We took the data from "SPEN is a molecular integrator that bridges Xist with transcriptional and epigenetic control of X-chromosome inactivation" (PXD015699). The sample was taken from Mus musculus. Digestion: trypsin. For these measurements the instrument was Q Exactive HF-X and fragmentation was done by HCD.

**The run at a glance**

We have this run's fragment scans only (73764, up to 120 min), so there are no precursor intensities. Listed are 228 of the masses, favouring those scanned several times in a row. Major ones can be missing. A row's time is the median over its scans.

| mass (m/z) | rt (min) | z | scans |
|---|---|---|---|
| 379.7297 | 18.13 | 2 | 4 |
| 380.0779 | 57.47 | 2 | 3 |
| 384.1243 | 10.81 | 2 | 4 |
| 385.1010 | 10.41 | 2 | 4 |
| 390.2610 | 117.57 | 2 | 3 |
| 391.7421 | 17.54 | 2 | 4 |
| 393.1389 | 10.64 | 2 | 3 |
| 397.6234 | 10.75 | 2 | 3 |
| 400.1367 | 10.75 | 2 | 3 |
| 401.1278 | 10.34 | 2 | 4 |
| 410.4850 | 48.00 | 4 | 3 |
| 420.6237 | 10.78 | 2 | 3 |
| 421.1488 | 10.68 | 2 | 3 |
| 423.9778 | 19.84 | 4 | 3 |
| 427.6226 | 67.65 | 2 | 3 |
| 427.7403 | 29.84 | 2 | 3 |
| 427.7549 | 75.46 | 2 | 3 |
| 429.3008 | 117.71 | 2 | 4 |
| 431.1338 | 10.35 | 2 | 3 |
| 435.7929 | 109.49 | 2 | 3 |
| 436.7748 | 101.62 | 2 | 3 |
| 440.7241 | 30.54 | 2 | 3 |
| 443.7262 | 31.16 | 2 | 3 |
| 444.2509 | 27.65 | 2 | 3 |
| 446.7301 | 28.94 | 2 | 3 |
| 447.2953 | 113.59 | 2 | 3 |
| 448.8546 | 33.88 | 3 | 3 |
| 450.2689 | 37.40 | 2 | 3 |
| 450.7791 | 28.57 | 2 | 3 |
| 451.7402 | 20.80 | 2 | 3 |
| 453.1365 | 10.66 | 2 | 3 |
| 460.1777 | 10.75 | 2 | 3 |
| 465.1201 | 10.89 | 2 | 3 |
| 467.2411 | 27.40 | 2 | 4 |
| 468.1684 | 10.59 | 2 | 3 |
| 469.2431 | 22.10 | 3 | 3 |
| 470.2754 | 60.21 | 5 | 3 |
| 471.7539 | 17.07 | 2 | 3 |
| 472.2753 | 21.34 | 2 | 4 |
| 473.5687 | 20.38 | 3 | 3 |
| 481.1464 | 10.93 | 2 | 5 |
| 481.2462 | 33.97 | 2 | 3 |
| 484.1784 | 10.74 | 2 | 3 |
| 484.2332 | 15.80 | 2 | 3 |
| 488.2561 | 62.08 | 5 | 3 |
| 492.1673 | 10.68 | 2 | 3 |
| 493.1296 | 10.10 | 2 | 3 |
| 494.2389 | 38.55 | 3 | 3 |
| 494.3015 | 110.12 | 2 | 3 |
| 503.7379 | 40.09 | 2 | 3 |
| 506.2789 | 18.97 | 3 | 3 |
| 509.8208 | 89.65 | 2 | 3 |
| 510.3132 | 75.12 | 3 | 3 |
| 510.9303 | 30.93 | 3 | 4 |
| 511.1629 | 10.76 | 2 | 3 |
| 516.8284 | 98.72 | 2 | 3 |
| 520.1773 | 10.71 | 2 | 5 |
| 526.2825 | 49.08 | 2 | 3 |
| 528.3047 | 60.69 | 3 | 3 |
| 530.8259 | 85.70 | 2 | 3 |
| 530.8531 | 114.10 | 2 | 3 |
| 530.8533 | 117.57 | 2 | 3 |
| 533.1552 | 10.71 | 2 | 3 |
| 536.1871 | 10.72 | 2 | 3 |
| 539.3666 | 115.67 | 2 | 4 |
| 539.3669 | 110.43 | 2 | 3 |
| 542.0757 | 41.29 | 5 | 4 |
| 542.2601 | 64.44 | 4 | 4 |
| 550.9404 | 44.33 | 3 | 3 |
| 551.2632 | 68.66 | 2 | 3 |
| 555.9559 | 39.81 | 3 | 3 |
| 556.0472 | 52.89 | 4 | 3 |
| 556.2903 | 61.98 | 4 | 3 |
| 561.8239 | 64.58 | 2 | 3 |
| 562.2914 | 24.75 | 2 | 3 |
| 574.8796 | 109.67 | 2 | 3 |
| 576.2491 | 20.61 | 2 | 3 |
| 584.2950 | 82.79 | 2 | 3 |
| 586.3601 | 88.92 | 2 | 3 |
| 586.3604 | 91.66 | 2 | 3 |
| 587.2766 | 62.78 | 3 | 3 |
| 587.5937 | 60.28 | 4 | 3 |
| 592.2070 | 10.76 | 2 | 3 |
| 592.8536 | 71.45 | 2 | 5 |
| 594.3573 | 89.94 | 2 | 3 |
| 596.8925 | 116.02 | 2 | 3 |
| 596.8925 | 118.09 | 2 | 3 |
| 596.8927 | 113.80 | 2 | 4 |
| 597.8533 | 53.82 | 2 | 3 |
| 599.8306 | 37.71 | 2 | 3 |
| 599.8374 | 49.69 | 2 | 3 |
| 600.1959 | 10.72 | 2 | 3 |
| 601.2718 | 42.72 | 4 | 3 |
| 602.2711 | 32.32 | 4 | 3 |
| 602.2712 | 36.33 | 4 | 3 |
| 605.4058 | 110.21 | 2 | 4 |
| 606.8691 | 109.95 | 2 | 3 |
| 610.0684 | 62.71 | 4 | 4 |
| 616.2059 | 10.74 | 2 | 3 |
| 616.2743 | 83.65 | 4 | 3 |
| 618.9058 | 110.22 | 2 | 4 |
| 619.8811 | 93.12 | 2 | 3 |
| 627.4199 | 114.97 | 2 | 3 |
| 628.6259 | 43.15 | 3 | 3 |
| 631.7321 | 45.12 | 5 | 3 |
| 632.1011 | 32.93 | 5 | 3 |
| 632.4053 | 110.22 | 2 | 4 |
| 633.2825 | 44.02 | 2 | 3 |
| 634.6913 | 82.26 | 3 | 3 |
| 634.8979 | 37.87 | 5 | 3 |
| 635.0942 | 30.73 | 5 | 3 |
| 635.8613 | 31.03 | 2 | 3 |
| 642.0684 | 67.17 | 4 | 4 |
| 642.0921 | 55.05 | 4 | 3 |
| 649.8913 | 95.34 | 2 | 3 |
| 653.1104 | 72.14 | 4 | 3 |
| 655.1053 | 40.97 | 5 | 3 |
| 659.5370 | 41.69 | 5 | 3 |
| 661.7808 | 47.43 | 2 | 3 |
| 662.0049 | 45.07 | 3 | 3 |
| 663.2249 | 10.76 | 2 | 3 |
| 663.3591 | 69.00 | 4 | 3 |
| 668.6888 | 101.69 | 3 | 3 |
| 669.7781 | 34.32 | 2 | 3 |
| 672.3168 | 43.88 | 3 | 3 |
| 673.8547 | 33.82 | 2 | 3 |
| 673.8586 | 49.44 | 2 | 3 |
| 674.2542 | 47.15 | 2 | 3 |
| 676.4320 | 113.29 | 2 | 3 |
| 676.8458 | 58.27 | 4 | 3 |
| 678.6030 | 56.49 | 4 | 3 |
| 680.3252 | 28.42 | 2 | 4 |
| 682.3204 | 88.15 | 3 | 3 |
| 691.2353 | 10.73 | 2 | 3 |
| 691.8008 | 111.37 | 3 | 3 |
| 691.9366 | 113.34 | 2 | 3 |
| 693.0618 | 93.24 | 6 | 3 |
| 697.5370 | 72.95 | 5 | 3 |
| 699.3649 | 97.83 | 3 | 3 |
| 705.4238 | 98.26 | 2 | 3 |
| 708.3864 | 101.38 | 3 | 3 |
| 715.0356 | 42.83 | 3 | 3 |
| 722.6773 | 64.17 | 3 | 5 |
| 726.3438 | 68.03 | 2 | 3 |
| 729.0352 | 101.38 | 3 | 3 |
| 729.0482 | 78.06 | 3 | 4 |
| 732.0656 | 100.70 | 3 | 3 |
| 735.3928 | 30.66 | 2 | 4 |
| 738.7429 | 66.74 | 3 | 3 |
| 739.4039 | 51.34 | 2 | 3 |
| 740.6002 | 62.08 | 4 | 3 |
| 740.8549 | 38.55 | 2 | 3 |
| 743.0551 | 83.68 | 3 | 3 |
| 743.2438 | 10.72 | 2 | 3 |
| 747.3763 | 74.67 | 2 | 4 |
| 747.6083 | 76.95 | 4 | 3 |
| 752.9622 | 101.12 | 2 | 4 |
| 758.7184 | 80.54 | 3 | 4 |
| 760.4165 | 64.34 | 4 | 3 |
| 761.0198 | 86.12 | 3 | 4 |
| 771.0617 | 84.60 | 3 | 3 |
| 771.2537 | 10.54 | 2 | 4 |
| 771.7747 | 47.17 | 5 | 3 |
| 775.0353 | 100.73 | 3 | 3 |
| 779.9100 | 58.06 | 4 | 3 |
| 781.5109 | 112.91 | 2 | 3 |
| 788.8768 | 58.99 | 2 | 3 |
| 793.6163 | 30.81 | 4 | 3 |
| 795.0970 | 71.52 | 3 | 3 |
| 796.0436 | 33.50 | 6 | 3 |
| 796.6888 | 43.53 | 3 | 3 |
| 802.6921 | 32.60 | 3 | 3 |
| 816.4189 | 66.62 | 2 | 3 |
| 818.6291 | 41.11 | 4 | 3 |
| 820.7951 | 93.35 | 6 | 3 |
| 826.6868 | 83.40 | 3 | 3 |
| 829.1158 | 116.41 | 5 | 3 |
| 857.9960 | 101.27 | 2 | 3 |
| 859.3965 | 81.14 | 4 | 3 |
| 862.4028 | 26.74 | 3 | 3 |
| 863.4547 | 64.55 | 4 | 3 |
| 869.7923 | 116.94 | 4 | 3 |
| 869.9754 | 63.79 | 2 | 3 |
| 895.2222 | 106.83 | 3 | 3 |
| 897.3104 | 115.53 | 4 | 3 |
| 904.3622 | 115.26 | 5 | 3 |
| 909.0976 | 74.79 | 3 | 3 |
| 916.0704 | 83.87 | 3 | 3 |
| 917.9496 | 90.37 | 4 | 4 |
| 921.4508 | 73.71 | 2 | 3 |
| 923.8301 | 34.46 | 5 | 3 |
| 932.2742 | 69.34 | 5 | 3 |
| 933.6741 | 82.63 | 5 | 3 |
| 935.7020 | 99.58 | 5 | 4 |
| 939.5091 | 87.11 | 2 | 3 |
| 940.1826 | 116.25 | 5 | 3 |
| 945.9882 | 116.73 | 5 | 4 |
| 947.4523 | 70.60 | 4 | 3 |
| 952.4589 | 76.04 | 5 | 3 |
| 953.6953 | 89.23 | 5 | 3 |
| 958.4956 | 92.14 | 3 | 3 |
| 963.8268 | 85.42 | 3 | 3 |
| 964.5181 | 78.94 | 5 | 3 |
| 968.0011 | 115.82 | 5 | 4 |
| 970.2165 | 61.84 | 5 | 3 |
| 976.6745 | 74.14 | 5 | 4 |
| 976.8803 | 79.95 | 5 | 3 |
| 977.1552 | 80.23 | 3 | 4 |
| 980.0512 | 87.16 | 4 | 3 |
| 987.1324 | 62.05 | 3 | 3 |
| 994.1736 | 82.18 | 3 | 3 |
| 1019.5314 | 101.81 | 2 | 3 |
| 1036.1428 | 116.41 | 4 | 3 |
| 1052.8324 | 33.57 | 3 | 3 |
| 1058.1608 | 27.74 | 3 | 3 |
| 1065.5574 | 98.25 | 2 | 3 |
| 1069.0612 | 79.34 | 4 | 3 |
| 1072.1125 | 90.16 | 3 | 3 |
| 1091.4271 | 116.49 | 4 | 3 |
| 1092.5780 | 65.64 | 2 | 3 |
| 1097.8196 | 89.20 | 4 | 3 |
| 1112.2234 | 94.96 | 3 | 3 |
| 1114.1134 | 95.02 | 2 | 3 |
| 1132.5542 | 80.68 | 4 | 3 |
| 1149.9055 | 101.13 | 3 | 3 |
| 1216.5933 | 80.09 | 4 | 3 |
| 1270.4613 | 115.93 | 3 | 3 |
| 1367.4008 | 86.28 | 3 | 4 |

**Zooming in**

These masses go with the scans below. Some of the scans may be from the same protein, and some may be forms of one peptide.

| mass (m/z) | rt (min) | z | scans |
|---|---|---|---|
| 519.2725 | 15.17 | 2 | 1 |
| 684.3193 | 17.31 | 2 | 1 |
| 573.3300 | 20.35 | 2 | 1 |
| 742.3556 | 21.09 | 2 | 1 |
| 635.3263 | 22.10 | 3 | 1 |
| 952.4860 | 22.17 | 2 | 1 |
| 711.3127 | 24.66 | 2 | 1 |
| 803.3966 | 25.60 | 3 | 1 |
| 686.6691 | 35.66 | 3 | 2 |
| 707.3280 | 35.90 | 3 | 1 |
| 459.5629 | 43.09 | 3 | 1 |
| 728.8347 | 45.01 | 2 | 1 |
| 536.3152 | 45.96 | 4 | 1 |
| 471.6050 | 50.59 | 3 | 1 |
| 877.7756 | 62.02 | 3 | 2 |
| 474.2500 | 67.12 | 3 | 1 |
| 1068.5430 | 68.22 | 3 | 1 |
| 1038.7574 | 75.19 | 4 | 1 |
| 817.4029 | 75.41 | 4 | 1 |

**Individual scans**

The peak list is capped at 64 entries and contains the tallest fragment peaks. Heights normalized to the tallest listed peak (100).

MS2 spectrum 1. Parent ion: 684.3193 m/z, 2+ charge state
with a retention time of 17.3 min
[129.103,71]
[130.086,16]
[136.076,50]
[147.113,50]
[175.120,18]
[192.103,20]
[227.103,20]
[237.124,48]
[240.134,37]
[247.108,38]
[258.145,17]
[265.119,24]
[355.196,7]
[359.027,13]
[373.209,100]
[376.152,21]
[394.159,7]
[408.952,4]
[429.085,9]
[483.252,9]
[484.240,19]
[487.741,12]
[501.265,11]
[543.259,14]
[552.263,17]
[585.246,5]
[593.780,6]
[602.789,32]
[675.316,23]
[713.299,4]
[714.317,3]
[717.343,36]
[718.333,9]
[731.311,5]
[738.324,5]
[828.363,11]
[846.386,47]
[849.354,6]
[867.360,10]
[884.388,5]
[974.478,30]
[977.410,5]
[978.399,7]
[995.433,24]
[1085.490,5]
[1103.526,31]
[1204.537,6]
Peak identities:
147.11	y1 +K
373.21	y3 +PE
501.27	y4 +Q
717.34	y6 +SE
846.39	y7 +E
974.48	y8 +K
487.74	y8^2
1103.53	y9 +E
552.26	y9^2
602.79	y10^2 +T
265.12	b2 +YT
394.16	b3 +E
738.32	b6 +KES
995.43	b8 +EQ
129.10	y1-H2O
130.09	y1-NH3
258.15	y2-H2O
355.20	y3-H2O
483.25	y4-H2O
484.24	y4-NH3
828.36	y7-H2O
543.26	y9-H2O^2
593.78	y10-H2O^2
247.11	b2-H2O
376.15	b3-H2O
849.35	b7-H2O
977.41	b8-H2O
978.40	b8-NH3
237.12	a2
675.32	precursor-H2O^2
227.10	PE internal
136.08	immonium Y
Leading candidate: YTEKESEQPEK (high)

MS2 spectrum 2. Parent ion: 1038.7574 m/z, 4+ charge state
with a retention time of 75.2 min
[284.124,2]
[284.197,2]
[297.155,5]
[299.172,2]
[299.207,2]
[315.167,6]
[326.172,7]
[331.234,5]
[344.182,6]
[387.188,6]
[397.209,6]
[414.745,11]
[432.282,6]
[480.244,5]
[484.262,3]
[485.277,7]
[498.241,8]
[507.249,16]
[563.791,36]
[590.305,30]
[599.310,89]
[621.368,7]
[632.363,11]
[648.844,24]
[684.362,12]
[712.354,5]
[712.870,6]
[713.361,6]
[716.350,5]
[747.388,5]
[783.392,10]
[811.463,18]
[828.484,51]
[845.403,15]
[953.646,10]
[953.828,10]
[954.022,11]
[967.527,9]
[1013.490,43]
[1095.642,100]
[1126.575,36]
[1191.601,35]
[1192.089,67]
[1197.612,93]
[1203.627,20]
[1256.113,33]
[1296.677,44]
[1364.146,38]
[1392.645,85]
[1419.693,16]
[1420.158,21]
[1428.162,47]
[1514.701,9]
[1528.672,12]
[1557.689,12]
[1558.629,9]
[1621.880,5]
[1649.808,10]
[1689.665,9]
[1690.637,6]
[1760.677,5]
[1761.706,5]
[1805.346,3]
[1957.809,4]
Peak identities:
331.23	y3 +LAK
432.28	y4 +T
632.36	y6 +EA
828.48	y8 +PV
414.75	y8^2
1095.64	y11 +GPL
1256.11	y22^2
1364.15	y24^2 +SE
1392.65	y25^2 +G
1428.16	y26^2 +A
344.18	b3 +TEL
845.40	b7
1013.49	b9 +PA
507.25	b9^2
1126.58	b10 +L
563.79	b10^2
1197.61	b11 +A
599.31	b11^2
1296.68	b12 +V
648.84	b12^2
684.36	b13^2 +A
712.87	b14^2 +G
811.46	y8-NH3
326.17	b3-H2O
498.24	b9-H2O^2
590.31	b11-H2O^2
747.39	b15-H2O^2
284.20	LAV internal
299.17	AVAG internal
315.17	VAGS internal
397.21	PVEA internal
Leading candidate: TELSEREPALAVAGSEENDDENEERWVGPLPVEATLAK via the M+1 peak (fairly high)

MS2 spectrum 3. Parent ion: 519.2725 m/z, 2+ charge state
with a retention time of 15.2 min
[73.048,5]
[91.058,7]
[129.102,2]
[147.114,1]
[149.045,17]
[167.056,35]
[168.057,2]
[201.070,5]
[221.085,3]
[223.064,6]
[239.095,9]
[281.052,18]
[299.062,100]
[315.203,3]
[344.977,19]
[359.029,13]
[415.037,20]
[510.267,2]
Peak identities:
147.11	y1 +K
315.20	y3 +PA
129.10	y1-H2O
510.27	precursor-H2O^2
Leading candidate: EHQEAKPAK (fairly high)

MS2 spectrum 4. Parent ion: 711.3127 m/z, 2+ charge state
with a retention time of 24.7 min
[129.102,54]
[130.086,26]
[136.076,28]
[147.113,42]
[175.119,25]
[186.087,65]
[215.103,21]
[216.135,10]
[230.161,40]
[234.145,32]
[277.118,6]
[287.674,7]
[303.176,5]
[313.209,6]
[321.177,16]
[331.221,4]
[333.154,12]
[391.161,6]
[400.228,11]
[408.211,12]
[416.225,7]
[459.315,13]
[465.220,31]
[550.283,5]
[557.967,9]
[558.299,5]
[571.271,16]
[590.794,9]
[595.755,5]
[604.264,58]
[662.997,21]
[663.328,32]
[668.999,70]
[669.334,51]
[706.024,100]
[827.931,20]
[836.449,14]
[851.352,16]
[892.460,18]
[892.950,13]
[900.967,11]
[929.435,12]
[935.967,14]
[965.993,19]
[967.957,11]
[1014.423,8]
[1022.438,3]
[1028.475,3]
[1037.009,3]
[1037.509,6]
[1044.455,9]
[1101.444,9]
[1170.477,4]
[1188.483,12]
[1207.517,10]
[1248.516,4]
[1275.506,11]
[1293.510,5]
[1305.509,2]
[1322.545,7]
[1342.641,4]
Peak identities:
147.11	y1 +K
234.15	y2 +S
321.18	y3 +S
408.21	y4 +S
571.27	y5 +Y
929.44	y8 +SRD
465.22	y8^2
1044.46	y9 +D
1207.52	y10 +Y
604.26	y10^2
1322.55	y11 +D
215.10	b2 +VD
851.35	b7
1014.42	b8 +Y
1101.44	b9 +S
1188.48	b10 +S
1275.51	b11 +S
129.10	y1-H2O
130.09	y1-NH3
216.14	y2-H2O
595.76	y10-NH3^2
1305.51	y11-NH3
1170.48	b10-H2O
136.08	immonium Y
Leading candidate: VDYDSRDYSSSK (high)

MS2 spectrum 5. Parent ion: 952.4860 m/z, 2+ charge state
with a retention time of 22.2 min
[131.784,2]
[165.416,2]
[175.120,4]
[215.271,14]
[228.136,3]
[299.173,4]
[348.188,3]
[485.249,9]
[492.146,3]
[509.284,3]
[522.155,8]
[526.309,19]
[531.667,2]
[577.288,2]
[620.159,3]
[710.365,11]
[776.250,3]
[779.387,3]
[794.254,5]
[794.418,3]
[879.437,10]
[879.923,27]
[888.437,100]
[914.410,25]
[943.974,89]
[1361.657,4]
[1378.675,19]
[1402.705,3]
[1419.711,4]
Peak identities:
348.19	y3 +SNK
485.25	y4 +H
1378.68	y13
228.14	b2 +IN
299.17	b3 +A
526.31	b5 +AR
794.42	b9
1419.71	b14
710.37	b14^2
879.44	b17^2 +HSN
1361.66	y13-NH3
509.28	b5-NH3
1402.71	b14-NH3
943.97	precursor-NH3^2
Leading candidate: INAARPGGGRPGWEHSNK (fairly high)

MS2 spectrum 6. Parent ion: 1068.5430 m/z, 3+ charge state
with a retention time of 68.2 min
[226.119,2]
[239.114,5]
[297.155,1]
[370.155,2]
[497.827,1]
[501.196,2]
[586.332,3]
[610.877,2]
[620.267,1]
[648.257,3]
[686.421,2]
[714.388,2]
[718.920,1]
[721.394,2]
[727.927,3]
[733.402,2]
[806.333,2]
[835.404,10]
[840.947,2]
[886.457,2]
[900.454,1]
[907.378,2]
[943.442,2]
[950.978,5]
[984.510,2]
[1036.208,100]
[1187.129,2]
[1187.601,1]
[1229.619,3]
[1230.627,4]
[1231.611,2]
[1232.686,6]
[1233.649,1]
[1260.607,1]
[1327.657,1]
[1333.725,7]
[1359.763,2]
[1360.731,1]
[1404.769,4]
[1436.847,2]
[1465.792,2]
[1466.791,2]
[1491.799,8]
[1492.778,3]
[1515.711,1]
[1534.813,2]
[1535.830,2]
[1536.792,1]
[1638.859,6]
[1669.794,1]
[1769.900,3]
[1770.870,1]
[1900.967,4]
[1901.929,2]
Peak identities:
497.83	y8^2
610.88	y10^2 +PE
1534.81	y12 +FS[Phospho]
1230.63	y20^2
1669.79	b16
835.40	b16^2
1436.85	y12-H3PO4
718.92	y12-H3PO4^2
943.44	b18-H3PO4^2
Leading candidate: GYAVGAQPRPSANREDFS[Phospho]PERLLPLNIR (low)

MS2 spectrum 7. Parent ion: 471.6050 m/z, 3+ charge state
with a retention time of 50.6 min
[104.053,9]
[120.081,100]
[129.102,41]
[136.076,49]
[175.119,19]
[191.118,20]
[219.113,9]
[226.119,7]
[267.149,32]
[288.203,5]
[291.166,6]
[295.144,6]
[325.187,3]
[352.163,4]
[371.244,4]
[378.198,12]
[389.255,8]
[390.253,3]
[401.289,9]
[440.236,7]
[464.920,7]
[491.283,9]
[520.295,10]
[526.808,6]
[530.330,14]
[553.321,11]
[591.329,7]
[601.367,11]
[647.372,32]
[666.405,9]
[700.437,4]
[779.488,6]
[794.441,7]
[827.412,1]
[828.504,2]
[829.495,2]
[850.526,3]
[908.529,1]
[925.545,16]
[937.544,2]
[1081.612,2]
Peak identities:
175.12	y1 +R
440.24	y3 +HQ
553.32	y4 +I
666.41	y5 +I
779.49	y6 +L
850.53	y7 +A
1081.61	y10 +GSS
219.11	b2 +AF
191.12	a2
120.08	immonium F
Leading candidate: AFIGSSALIIHQR (high)
Further peaks fit a co-eluting peptide: KFLMYGSKPQVAEIIR/4 at m/z 470.77, with y2 288.20, b3 389.26, y3 401.29, b4 520.30, y4 530.33, y5 601.37, y6 700.44, b7 827.41, y8 925.55

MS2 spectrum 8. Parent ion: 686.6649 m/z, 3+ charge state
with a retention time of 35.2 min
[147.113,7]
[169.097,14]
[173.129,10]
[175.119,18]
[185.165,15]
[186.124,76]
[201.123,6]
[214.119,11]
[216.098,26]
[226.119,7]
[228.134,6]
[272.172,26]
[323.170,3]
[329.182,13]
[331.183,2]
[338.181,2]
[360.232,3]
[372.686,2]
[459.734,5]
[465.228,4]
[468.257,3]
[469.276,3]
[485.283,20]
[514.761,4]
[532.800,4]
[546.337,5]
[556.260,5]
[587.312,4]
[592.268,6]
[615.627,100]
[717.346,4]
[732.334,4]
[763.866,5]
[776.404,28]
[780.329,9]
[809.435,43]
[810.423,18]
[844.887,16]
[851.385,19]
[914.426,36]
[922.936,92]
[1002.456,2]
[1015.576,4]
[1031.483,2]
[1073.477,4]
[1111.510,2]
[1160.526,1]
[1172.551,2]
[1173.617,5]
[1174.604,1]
Peak identities:
175.12	y1 +R
338.18	y2 +Y
459.73	y6^2
717.35	y10^2
922.94	y14^2
615.63	y14^3
214.12	b2 +NV
914.43	y14-NH3^2
186.12	a2
Leading candidate: NVPQGETEREYFNRYR (fairly high)

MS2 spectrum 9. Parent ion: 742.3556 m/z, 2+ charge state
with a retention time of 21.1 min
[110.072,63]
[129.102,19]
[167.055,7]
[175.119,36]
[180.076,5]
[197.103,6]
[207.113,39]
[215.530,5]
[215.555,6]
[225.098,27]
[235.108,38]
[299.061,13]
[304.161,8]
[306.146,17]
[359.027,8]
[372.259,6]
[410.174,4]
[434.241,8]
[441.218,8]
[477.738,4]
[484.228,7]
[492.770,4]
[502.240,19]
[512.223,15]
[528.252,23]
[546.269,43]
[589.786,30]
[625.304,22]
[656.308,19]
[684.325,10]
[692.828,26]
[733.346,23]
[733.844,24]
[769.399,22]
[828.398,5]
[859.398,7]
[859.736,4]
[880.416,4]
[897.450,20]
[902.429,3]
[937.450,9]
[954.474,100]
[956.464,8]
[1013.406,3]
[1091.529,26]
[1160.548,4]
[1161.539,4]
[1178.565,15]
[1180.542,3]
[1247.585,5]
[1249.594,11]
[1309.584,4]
Peak identities:
175.12	y1 +R
304.16	y2 +E
441.22	y3 +H
528.25	y4 +S
656.31	y5 +Q
769.40	y6 +L
897.45	y7 +Q
954.47	y8 +G
477.74	y8^2
1091.53	y9 +H
546.27	y9^2
1178.57	y10 +S
589.79	y10^2
1249.59	y11 +A
625.30	y11^2
235.11	b2 +SF
306.15	b3 +A
828.40	b8
956.46	b9 +Q
1180.54	b11 +SH
1309.58	b12 +E
880.42	y7-NH3
937.45	y8-NH3
1160.55	y10-H2O
1161.54	y10-NH3
512.22	b5-H2O
207.11	a2
733.35	precursor-H2O^2
733.84	precursor-NH3^2
197.10	SH-CO internal
225.10	SH internal
410.17	SHGQ internal
110.07	immonium H
Leading candidate: SFASHGQLQSHER (high)

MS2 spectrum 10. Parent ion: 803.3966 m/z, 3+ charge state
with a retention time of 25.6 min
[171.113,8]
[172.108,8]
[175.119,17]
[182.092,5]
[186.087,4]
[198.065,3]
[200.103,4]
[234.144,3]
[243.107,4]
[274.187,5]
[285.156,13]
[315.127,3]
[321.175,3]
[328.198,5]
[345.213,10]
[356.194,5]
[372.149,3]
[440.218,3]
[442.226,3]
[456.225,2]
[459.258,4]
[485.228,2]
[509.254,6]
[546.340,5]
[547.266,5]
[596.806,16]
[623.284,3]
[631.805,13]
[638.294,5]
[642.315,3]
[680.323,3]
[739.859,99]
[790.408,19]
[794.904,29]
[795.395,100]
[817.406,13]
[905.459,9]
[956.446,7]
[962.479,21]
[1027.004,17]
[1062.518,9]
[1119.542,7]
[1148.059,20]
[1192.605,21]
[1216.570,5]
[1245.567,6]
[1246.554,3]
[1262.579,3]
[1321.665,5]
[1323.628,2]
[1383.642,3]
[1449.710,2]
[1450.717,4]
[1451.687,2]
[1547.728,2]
Peak identities:
234.14	y2 +SK
321.18	y3 +S
509.25	y5 +ST
638.29	y6 +E
1192.61	y11
596.81	y11^2
1321.67	y12 +E
905.46	y17^2
962.48	y18^2 +N
1027.00	y19^2 +E
1062.52	y20^2 +A
1119.54	y21^2 +N
1148.06	y22^2 +G
171.11	b2 +IG
285.16	b3 +N
356.19	b4 +A
485.23	b5 +E
1216.57	b12
817.41	y15-H2O^2
1383.64	b14-NH3
328.20	a4
243.11	GNA internal
315.13	NAE internal
372.15	GNAE internal
442.23	KEPS internal
Leading candidate: IGNAENASTTKEPSEKLESTSSK (high)

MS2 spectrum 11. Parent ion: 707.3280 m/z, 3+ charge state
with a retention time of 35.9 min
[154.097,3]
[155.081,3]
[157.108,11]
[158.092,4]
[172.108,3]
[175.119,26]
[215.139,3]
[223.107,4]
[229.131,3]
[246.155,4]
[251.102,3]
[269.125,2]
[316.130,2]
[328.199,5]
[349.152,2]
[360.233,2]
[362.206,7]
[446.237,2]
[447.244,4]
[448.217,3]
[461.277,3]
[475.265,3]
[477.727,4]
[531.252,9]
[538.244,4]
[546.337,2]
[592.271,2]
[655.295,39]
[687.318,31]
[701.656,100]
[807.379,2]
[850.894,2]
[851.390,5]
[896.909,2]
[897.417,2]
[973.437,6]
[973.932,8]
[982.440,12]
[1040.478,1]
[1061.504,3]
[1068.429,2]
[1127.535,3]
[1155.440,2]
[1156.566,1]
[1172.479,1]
Peak identities:
175.12	y1 +R
246.16	y2 +A
982.44	y17^2
655.30	y17^3
1068.43	b8
973.44	b17^2
157.11	y1-H2O
158.09	y1-NH3
229.13	y2-NH3
973.93	y17-NH3^2
269.13	b2-NH3
701.66	precursor-NH3^3
155.08	PG internal
Leading candidate: REREQCCYNCGKPGHLAR (low)

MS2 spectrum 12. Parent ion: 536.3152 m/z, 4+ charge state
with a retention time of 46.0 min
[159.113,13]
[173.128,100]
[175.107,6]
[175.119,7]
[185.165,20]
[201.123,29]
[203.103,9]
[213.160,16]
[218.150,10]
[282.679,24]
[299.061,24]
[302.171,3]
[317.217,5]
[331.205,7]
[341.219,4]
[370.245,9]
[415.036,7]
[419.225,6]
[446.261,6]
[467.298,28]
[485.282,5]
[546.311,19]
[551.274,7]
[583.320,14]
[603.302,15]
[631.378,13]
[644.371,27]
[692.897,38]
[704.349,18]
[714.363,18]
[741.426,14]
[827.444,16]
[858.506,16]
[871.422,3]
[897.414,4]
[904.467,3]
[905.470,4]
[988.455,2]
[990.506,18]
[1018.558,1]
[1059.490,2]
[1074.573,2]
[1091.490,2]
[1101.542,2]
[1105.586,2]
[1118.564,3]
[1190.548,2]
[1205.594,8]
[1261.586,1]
Peak identities:
175.12	y1 +R
546.31	y9^2
644.37	y11^2 +PV
692.90	y12^2 +P
741.43	y13^2 +P
370.25	b3 +KQL
467.30	b4 +P
282.68	b5^2 +P
331.21	b6^2 +P
Leading candidate: KQLPPPPPPVPPPRPLMQR (fairly high)
Further peaks fit a co-eluting peptide: SLTTSQYLMHEVAK/3 at m/z 536.61, with b2 201.12, y2 218.15, b3 302.17, y3 317.22, y4 446.26, y5 583.32, y6 714.36, y7 827.44, y8 990.51, y9 1118.56, y10 1205.59

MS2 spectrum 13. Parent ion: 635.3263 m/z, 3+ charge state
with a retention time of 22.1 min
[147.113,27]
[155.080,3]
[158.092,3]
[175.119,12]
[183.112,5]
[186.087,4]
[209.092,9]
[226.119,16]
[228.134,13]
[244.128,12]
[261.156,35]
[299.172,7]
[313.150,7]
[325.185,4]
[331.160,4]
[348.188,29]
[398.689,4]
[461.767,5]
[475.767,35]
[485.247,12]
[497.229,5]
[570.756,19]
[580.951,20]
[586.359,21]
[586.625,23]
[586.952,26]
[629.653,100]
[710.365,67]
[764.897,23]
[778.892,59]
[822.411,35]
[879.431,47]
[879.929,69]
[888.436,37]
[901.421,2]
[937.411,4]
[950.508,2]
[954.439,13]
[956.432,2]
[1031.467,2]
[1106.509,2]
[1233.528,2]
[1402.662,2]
Same neutral mass as scan 5, at another charge and at about the same time. Recurring here: that scan's b2, b3, b14^2, b17^2, y3 and y4.
Peak identities:
147.11	y1 +K
261.16	y2 +N
348.19	y3 +S
485.25	y4 +H
954.44	y8
228.13	b2 +IN
299.17	b3 +A
475.77	b10^2
710.37	b14^2
778.89	b15^2 +H
822.41	b16^2 +S
879.43	b17^2 +N
244.13	y2-NH3
331.16	y3-NH3
937.41	y8-NH3
629.65	precursor-NH3^3
155.08	PG internal
158.09	NA-CO internal
186.09	NA internal
879.93	b17^2 isotope
Leading candidate: INAARPGGGRPGWEHSNK (fairly high)

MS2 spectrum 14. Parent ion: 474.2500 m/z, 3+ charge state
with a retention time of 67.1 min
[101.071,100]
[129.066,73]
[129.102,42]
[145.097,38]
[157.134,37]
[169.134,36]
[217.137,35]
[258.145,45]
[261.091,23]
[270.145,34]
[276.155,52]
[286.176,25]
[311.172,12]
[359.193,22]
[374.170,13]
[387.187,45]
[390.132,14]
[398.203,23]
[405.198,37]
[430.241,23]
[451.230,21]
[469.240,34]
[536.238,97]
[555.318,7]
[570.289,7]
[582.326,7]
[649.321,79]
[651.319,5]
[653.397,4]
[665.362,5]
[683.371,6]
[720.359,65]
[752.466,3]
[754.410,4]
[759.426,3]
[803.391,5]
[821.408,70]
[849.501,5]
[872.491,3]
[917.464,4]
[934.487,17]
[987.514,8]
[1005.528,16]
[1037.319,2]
Peak identities:
276.16	y2 +EK
405.20	y3 +E
536.24	y4 +M
649.32	y5 +L
720.36	y6 +A
821.41	y7 +T
934.49	y8 +I
1005.53	y9 +A
129.07	b2 +GA
129.10	y1-H2O
258.15	y2-H2O
387.19	y3-H2O
803.39	y7-H2O
917.46	y8-NH3
987.51	y9-H2O
398.20	b5-H2O
469.24	b6-H2O
582.33	b7-H2O
683.37	b8-H2O
754.41	b9-H2O
101.07	a2
261.09	ME internal
286.18	AIT internal
359.19	ASSI internal
390.13	MEE internal
Leading candidate: GASSIAITALMEEK (high)

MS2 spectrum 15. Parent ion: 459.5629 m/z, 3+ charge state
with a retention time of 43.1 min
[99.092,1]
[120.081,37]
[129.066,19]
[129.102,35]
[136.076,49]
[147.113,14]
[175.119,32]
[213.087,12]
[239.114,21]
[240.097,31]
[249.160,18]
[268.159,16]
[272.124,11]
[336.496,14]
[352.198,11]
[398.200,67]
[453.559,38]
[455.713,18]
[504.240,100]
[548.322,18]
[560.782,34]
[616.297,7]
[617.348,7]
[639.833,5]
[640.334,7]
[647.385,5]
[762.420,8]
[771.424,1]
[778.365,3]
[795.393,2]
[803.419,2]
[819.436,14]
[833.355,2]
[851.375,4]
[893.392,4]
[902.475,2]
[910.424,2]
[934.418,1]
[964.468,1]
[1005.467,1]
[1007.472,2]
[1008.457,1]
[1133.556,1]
Peak identities:
175.12	y1 +R
268.16	y4^2 +FGR
795.39	y6 +ME
398.20	y6^2
910.42	y7 +D
455.71	y7^2
1007.47	y8 +P
504.24	y8^2
336.50	y8^3
560.78	y9^2 +L
778.37	y6-NH3
893.39	y7-NH3
616.30	y10-NH3^2
239.11	b2-H2O
240.10	b2-NH3
352.20	b3-H2O
453.56	precursor-H2O^3
213.09	PD internal
120.08	immonium F
Leading candidate: QQLPDMEFGRR (high)

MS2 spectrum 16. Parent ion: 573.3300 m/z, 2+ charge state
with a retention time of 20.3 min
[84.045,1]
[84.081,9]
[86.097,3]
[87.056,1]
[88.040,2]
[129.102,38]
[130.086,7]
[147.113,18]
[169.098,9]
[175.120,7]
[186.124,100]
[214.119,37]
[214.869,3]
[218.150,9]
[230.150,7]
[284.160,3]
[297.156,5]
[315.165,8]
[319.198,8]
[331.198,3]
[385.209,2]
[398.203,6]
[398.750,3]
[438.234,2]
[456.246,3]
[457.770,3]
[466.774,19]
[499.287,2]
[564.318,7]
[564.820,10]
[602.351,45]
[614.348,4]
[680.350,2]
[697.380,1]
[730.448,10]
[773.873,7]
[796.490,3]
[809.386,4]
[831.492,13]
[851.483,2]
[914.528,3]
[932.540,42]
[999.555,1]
Peak identities:
147.11	y1 +K
218.15	y2 +A
319.20	y3 +T
602.35	y6 +PSV
730.45	y7 +K
831.49	y8 +T
932.54	y9 +T
466.77	y9^2
214.12	b2 +NV
315.17	b3 +T
999.56	b10
129.10	y1-H2O
130.09	y1-NH3
914.53	y9-H2O
457.77	y9-H2O^2
297.16	b3-H2O
398.20	b4-H2O
456.25	b9-NH3^2
87.06	a1
186.12	a2
564.82	precursor-NH3^2
230.15	TK internal
284.16	PSV internal
331.20	TTK internal
385.21	PSVT internal
84.08	immonium K-NH3
Leading candidate: NVTTKPSVTAK (high)

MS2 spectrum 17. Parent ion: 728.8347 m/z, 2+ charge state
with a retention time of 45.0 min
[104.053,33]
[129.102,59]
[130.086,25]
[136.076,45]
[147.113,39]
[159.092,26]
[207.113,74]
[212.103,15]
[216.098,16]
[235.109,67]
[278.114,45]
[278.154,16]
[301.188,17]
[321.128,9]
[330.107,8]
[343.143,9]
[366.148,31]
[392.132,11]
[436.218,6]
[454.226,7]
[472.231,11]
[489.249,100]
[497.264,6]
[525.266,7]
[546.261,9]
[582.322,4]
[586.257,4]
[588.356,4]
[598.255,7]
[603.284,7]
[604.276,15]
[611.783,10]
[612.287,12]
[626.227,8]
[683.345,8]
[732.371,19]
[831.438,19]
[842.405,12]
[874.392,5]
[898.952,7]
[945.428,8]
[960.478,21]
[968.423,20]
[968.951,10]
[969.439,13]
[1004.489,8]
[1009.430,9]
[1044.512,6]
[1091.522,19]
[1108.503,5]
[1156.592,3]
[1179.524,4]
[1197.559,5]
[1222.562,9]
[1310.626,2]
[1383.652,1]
Peak identities:
147.11	y1 +K
278.15	y2 +M
489.25	y4 +PN
604.28	y5 +D
732.37	y6 +K
831.44	y7 +V
960.48	y8 +E
1091.52	y9 +M
546.26	y9^2
1222.56	y10 +M
611.78	y10^2
235.11	b2 +SF
366.15	b3 +M
626.23	b5 +ME
968.42	b8 +VKD
1179.52	b10 +PN
129.10	y1-H2O
130.09	y1-NH3
207.11	a2
212.10	PN internal
343.14	PNM internal
392.13	MME internal
104.05	immonium M
612.29	y10^2 isotope
Leading candidate: SFMMEVKDPNMK (high)

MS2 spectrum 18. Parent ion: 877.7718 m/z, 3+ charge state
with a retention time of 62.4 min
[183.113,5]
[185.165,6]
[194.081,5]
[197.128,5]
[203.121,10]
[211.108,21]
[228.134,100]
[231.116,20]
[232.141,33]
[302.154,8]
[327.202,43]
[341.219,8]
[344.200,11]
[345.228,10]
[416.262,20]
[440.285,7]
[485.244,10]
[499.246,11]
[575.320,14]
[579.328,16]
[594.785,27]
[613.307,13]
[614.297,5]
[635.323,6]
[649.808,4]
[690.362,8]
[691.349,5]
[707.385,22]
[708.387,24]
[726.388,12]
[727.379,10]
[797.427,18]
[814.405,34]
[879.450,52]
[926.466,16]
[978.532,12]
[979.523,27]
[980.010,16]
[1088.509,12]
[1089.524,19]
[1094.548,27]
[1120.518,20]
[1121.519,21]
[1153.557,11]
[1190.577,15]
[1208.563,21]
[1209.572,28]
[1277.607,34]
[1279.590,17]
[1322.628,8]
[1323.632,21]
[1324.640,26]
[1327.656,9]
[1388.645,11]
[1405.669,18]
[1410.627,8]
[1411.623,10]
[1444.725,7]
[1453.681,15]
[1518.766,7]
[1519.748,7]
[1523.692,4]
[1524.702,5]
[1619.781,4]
Peak identities:
485.24	y4
613.31	y5 +Q
726.39	y6 +L
797.43	y7 +A
926.47	y8 +E
1089.52	y9 +Y
1190.58	y10 +T
1277.61	y11 +S
1405.67	y12 +Q
1518.77	y13 +L
1619.78	y14 +T
228.13	b2 +VQ
327.20	b3 +V
440.29	b4 +L
708.39	y6-H2O
1388.65	y12-NH3
211.11	b2-NH3
341.22	QVL internal
Leading candidate: VQVLQSENNTLQSTYEALQNSHK (high)
Further peaks fit a co-eluting peptide: LGMENDDTAVQYAIGR/2 at m/z 876.92, with y2 232.14, b3 302.15, y4 416.26, y6 707.39, y9 978.53, y12 1322.63

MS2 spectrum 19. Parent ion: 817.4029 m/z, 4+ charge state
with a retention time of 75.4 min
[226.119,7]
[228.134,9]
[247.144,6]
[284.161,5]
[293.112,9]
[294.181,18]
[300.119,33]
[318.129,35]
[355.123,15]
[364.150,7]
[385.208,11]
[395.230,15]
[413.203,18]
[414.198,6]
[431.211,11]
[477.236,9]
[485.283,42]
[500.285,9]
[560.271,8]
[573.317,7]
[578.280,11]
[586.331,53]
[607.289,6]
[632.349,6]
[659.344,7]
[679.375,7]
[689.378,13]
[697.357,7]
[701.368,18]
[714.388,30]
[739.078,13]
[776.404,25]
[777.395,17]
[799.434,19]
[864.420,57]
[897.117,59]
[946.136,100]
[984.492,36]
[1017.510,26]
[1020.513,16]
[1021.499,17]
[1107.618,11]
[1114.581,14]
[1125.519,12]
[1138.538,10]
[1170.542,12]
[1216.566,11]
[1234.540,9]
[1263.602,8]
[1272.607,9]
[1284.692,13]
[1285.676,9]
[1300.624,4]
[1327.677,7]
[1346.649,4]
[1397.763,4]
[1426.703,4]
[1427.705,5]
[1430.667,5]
Peak identities:
294.18	y2 +FK
395.23	y3 +T
1138.54	y10
897.12	y24^3
946.14	y25^3 +F
1017.51	y27^3 +TL
318.13	b3 +TDT
431.21	b4 +L
578.28	b5 +F
300.12	b3-H2O
413.20	b4-H2O
560.27	b5-H2O
659.34	b6-H2O
1170.54	b21-NH3^2
1263.60	b23-NH3^2
1427.71	b26-H2O^2
477.24	DTLF internal
Leading candidate: TDTLFVLPSRDDATPVRDEPMDAESITFK (fairly high)

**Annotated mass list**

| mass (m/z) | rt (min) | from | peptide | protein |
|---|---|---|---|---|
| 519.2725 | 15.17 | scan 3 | EHQEAKPAK | Rbbp6 |
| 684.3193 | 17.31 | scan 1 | YTEKESEQPEK | Rbbp6 |
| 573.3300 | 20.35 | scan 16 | NVTTKPSVTAK | a variant or close relative of Rbbp6 |
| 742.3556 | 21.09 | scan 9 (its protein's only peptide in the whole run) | SFASHGQLQSHER | RIKEN cDNA A630089N07 gene (A0A338P6Q3) (rests on one peptide) |
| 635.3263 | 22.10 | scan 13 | INAARPGGGRPGWEHSNK | Rbbp6 |
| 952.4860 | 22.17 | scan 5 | INAARPGGGRPGWEHSNK | Rbbp6 |
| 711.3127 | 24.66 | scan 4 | VDYDSRDYSSSK | Rbbp6 |
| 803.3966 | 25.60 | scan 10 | IGNAENASTTKEPSEKLESTSSK | Rbbp6 |
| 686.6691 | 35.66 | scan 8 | NVPQGETEREYFNRYR | Rbbp6 |
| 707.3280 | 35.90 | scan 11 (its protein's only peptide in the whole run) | REREQCCYNCGKPGHLAR (uncertain) | Cnbp, if the peptide is right (rests on one peptide) |
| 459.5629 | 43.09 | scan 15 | QQLPDMEFGRR | Ppwd1 |
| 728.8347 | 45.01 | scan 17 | SFMMEVKDPNMK | Rbbp6 |
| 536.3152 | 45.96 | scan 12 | KQLPPPPPPVPPPRPLMQR | Rbbp6 |
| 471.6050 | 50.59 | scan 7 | AFIGSSALIIHQR | Zkscan3 |
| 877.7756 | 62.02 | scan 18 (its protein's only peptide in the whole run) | VQVLQSENNTLQSTYEALQNSHK | Cenpf (rests on one peptide) |
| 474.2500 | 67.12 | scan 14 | GASSIAITALMEEK | Rbbp6 |
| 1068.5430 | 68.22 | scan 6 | GYAVGAQPRPSANREDFS[Phospho]PERLLPLNIR (uncertain) | Rbbp6, if the peptide is right |
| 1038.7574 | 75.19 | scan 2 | TELSEREPALAVAGSEENDDENEERWVGPLPVEATLAK via the M+1 peak | Ppwd1 |
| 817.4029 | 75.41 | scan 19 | TDTLFVLPSRDDATPVRDEPMDAESITFK | Rbbp6 |

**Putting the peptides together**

- Scans 1, 3, 4, 5, 8, 10, 12, 13, 14, 16, 17 and 19: 11 peptides of E3 ubiquitin-protein ligase RBBP6 (Rbbp6, P97868) or of its close relatives. Scan 6 may belong here too.
- Scans 2 and 15: 2 peptides of Peptidylprolyl isomerase domain and WD repeat-containing protein 1 (Ppwd1, Q8CEC6). These scans cover residues 25-62 and 333-343 of its 646 residues.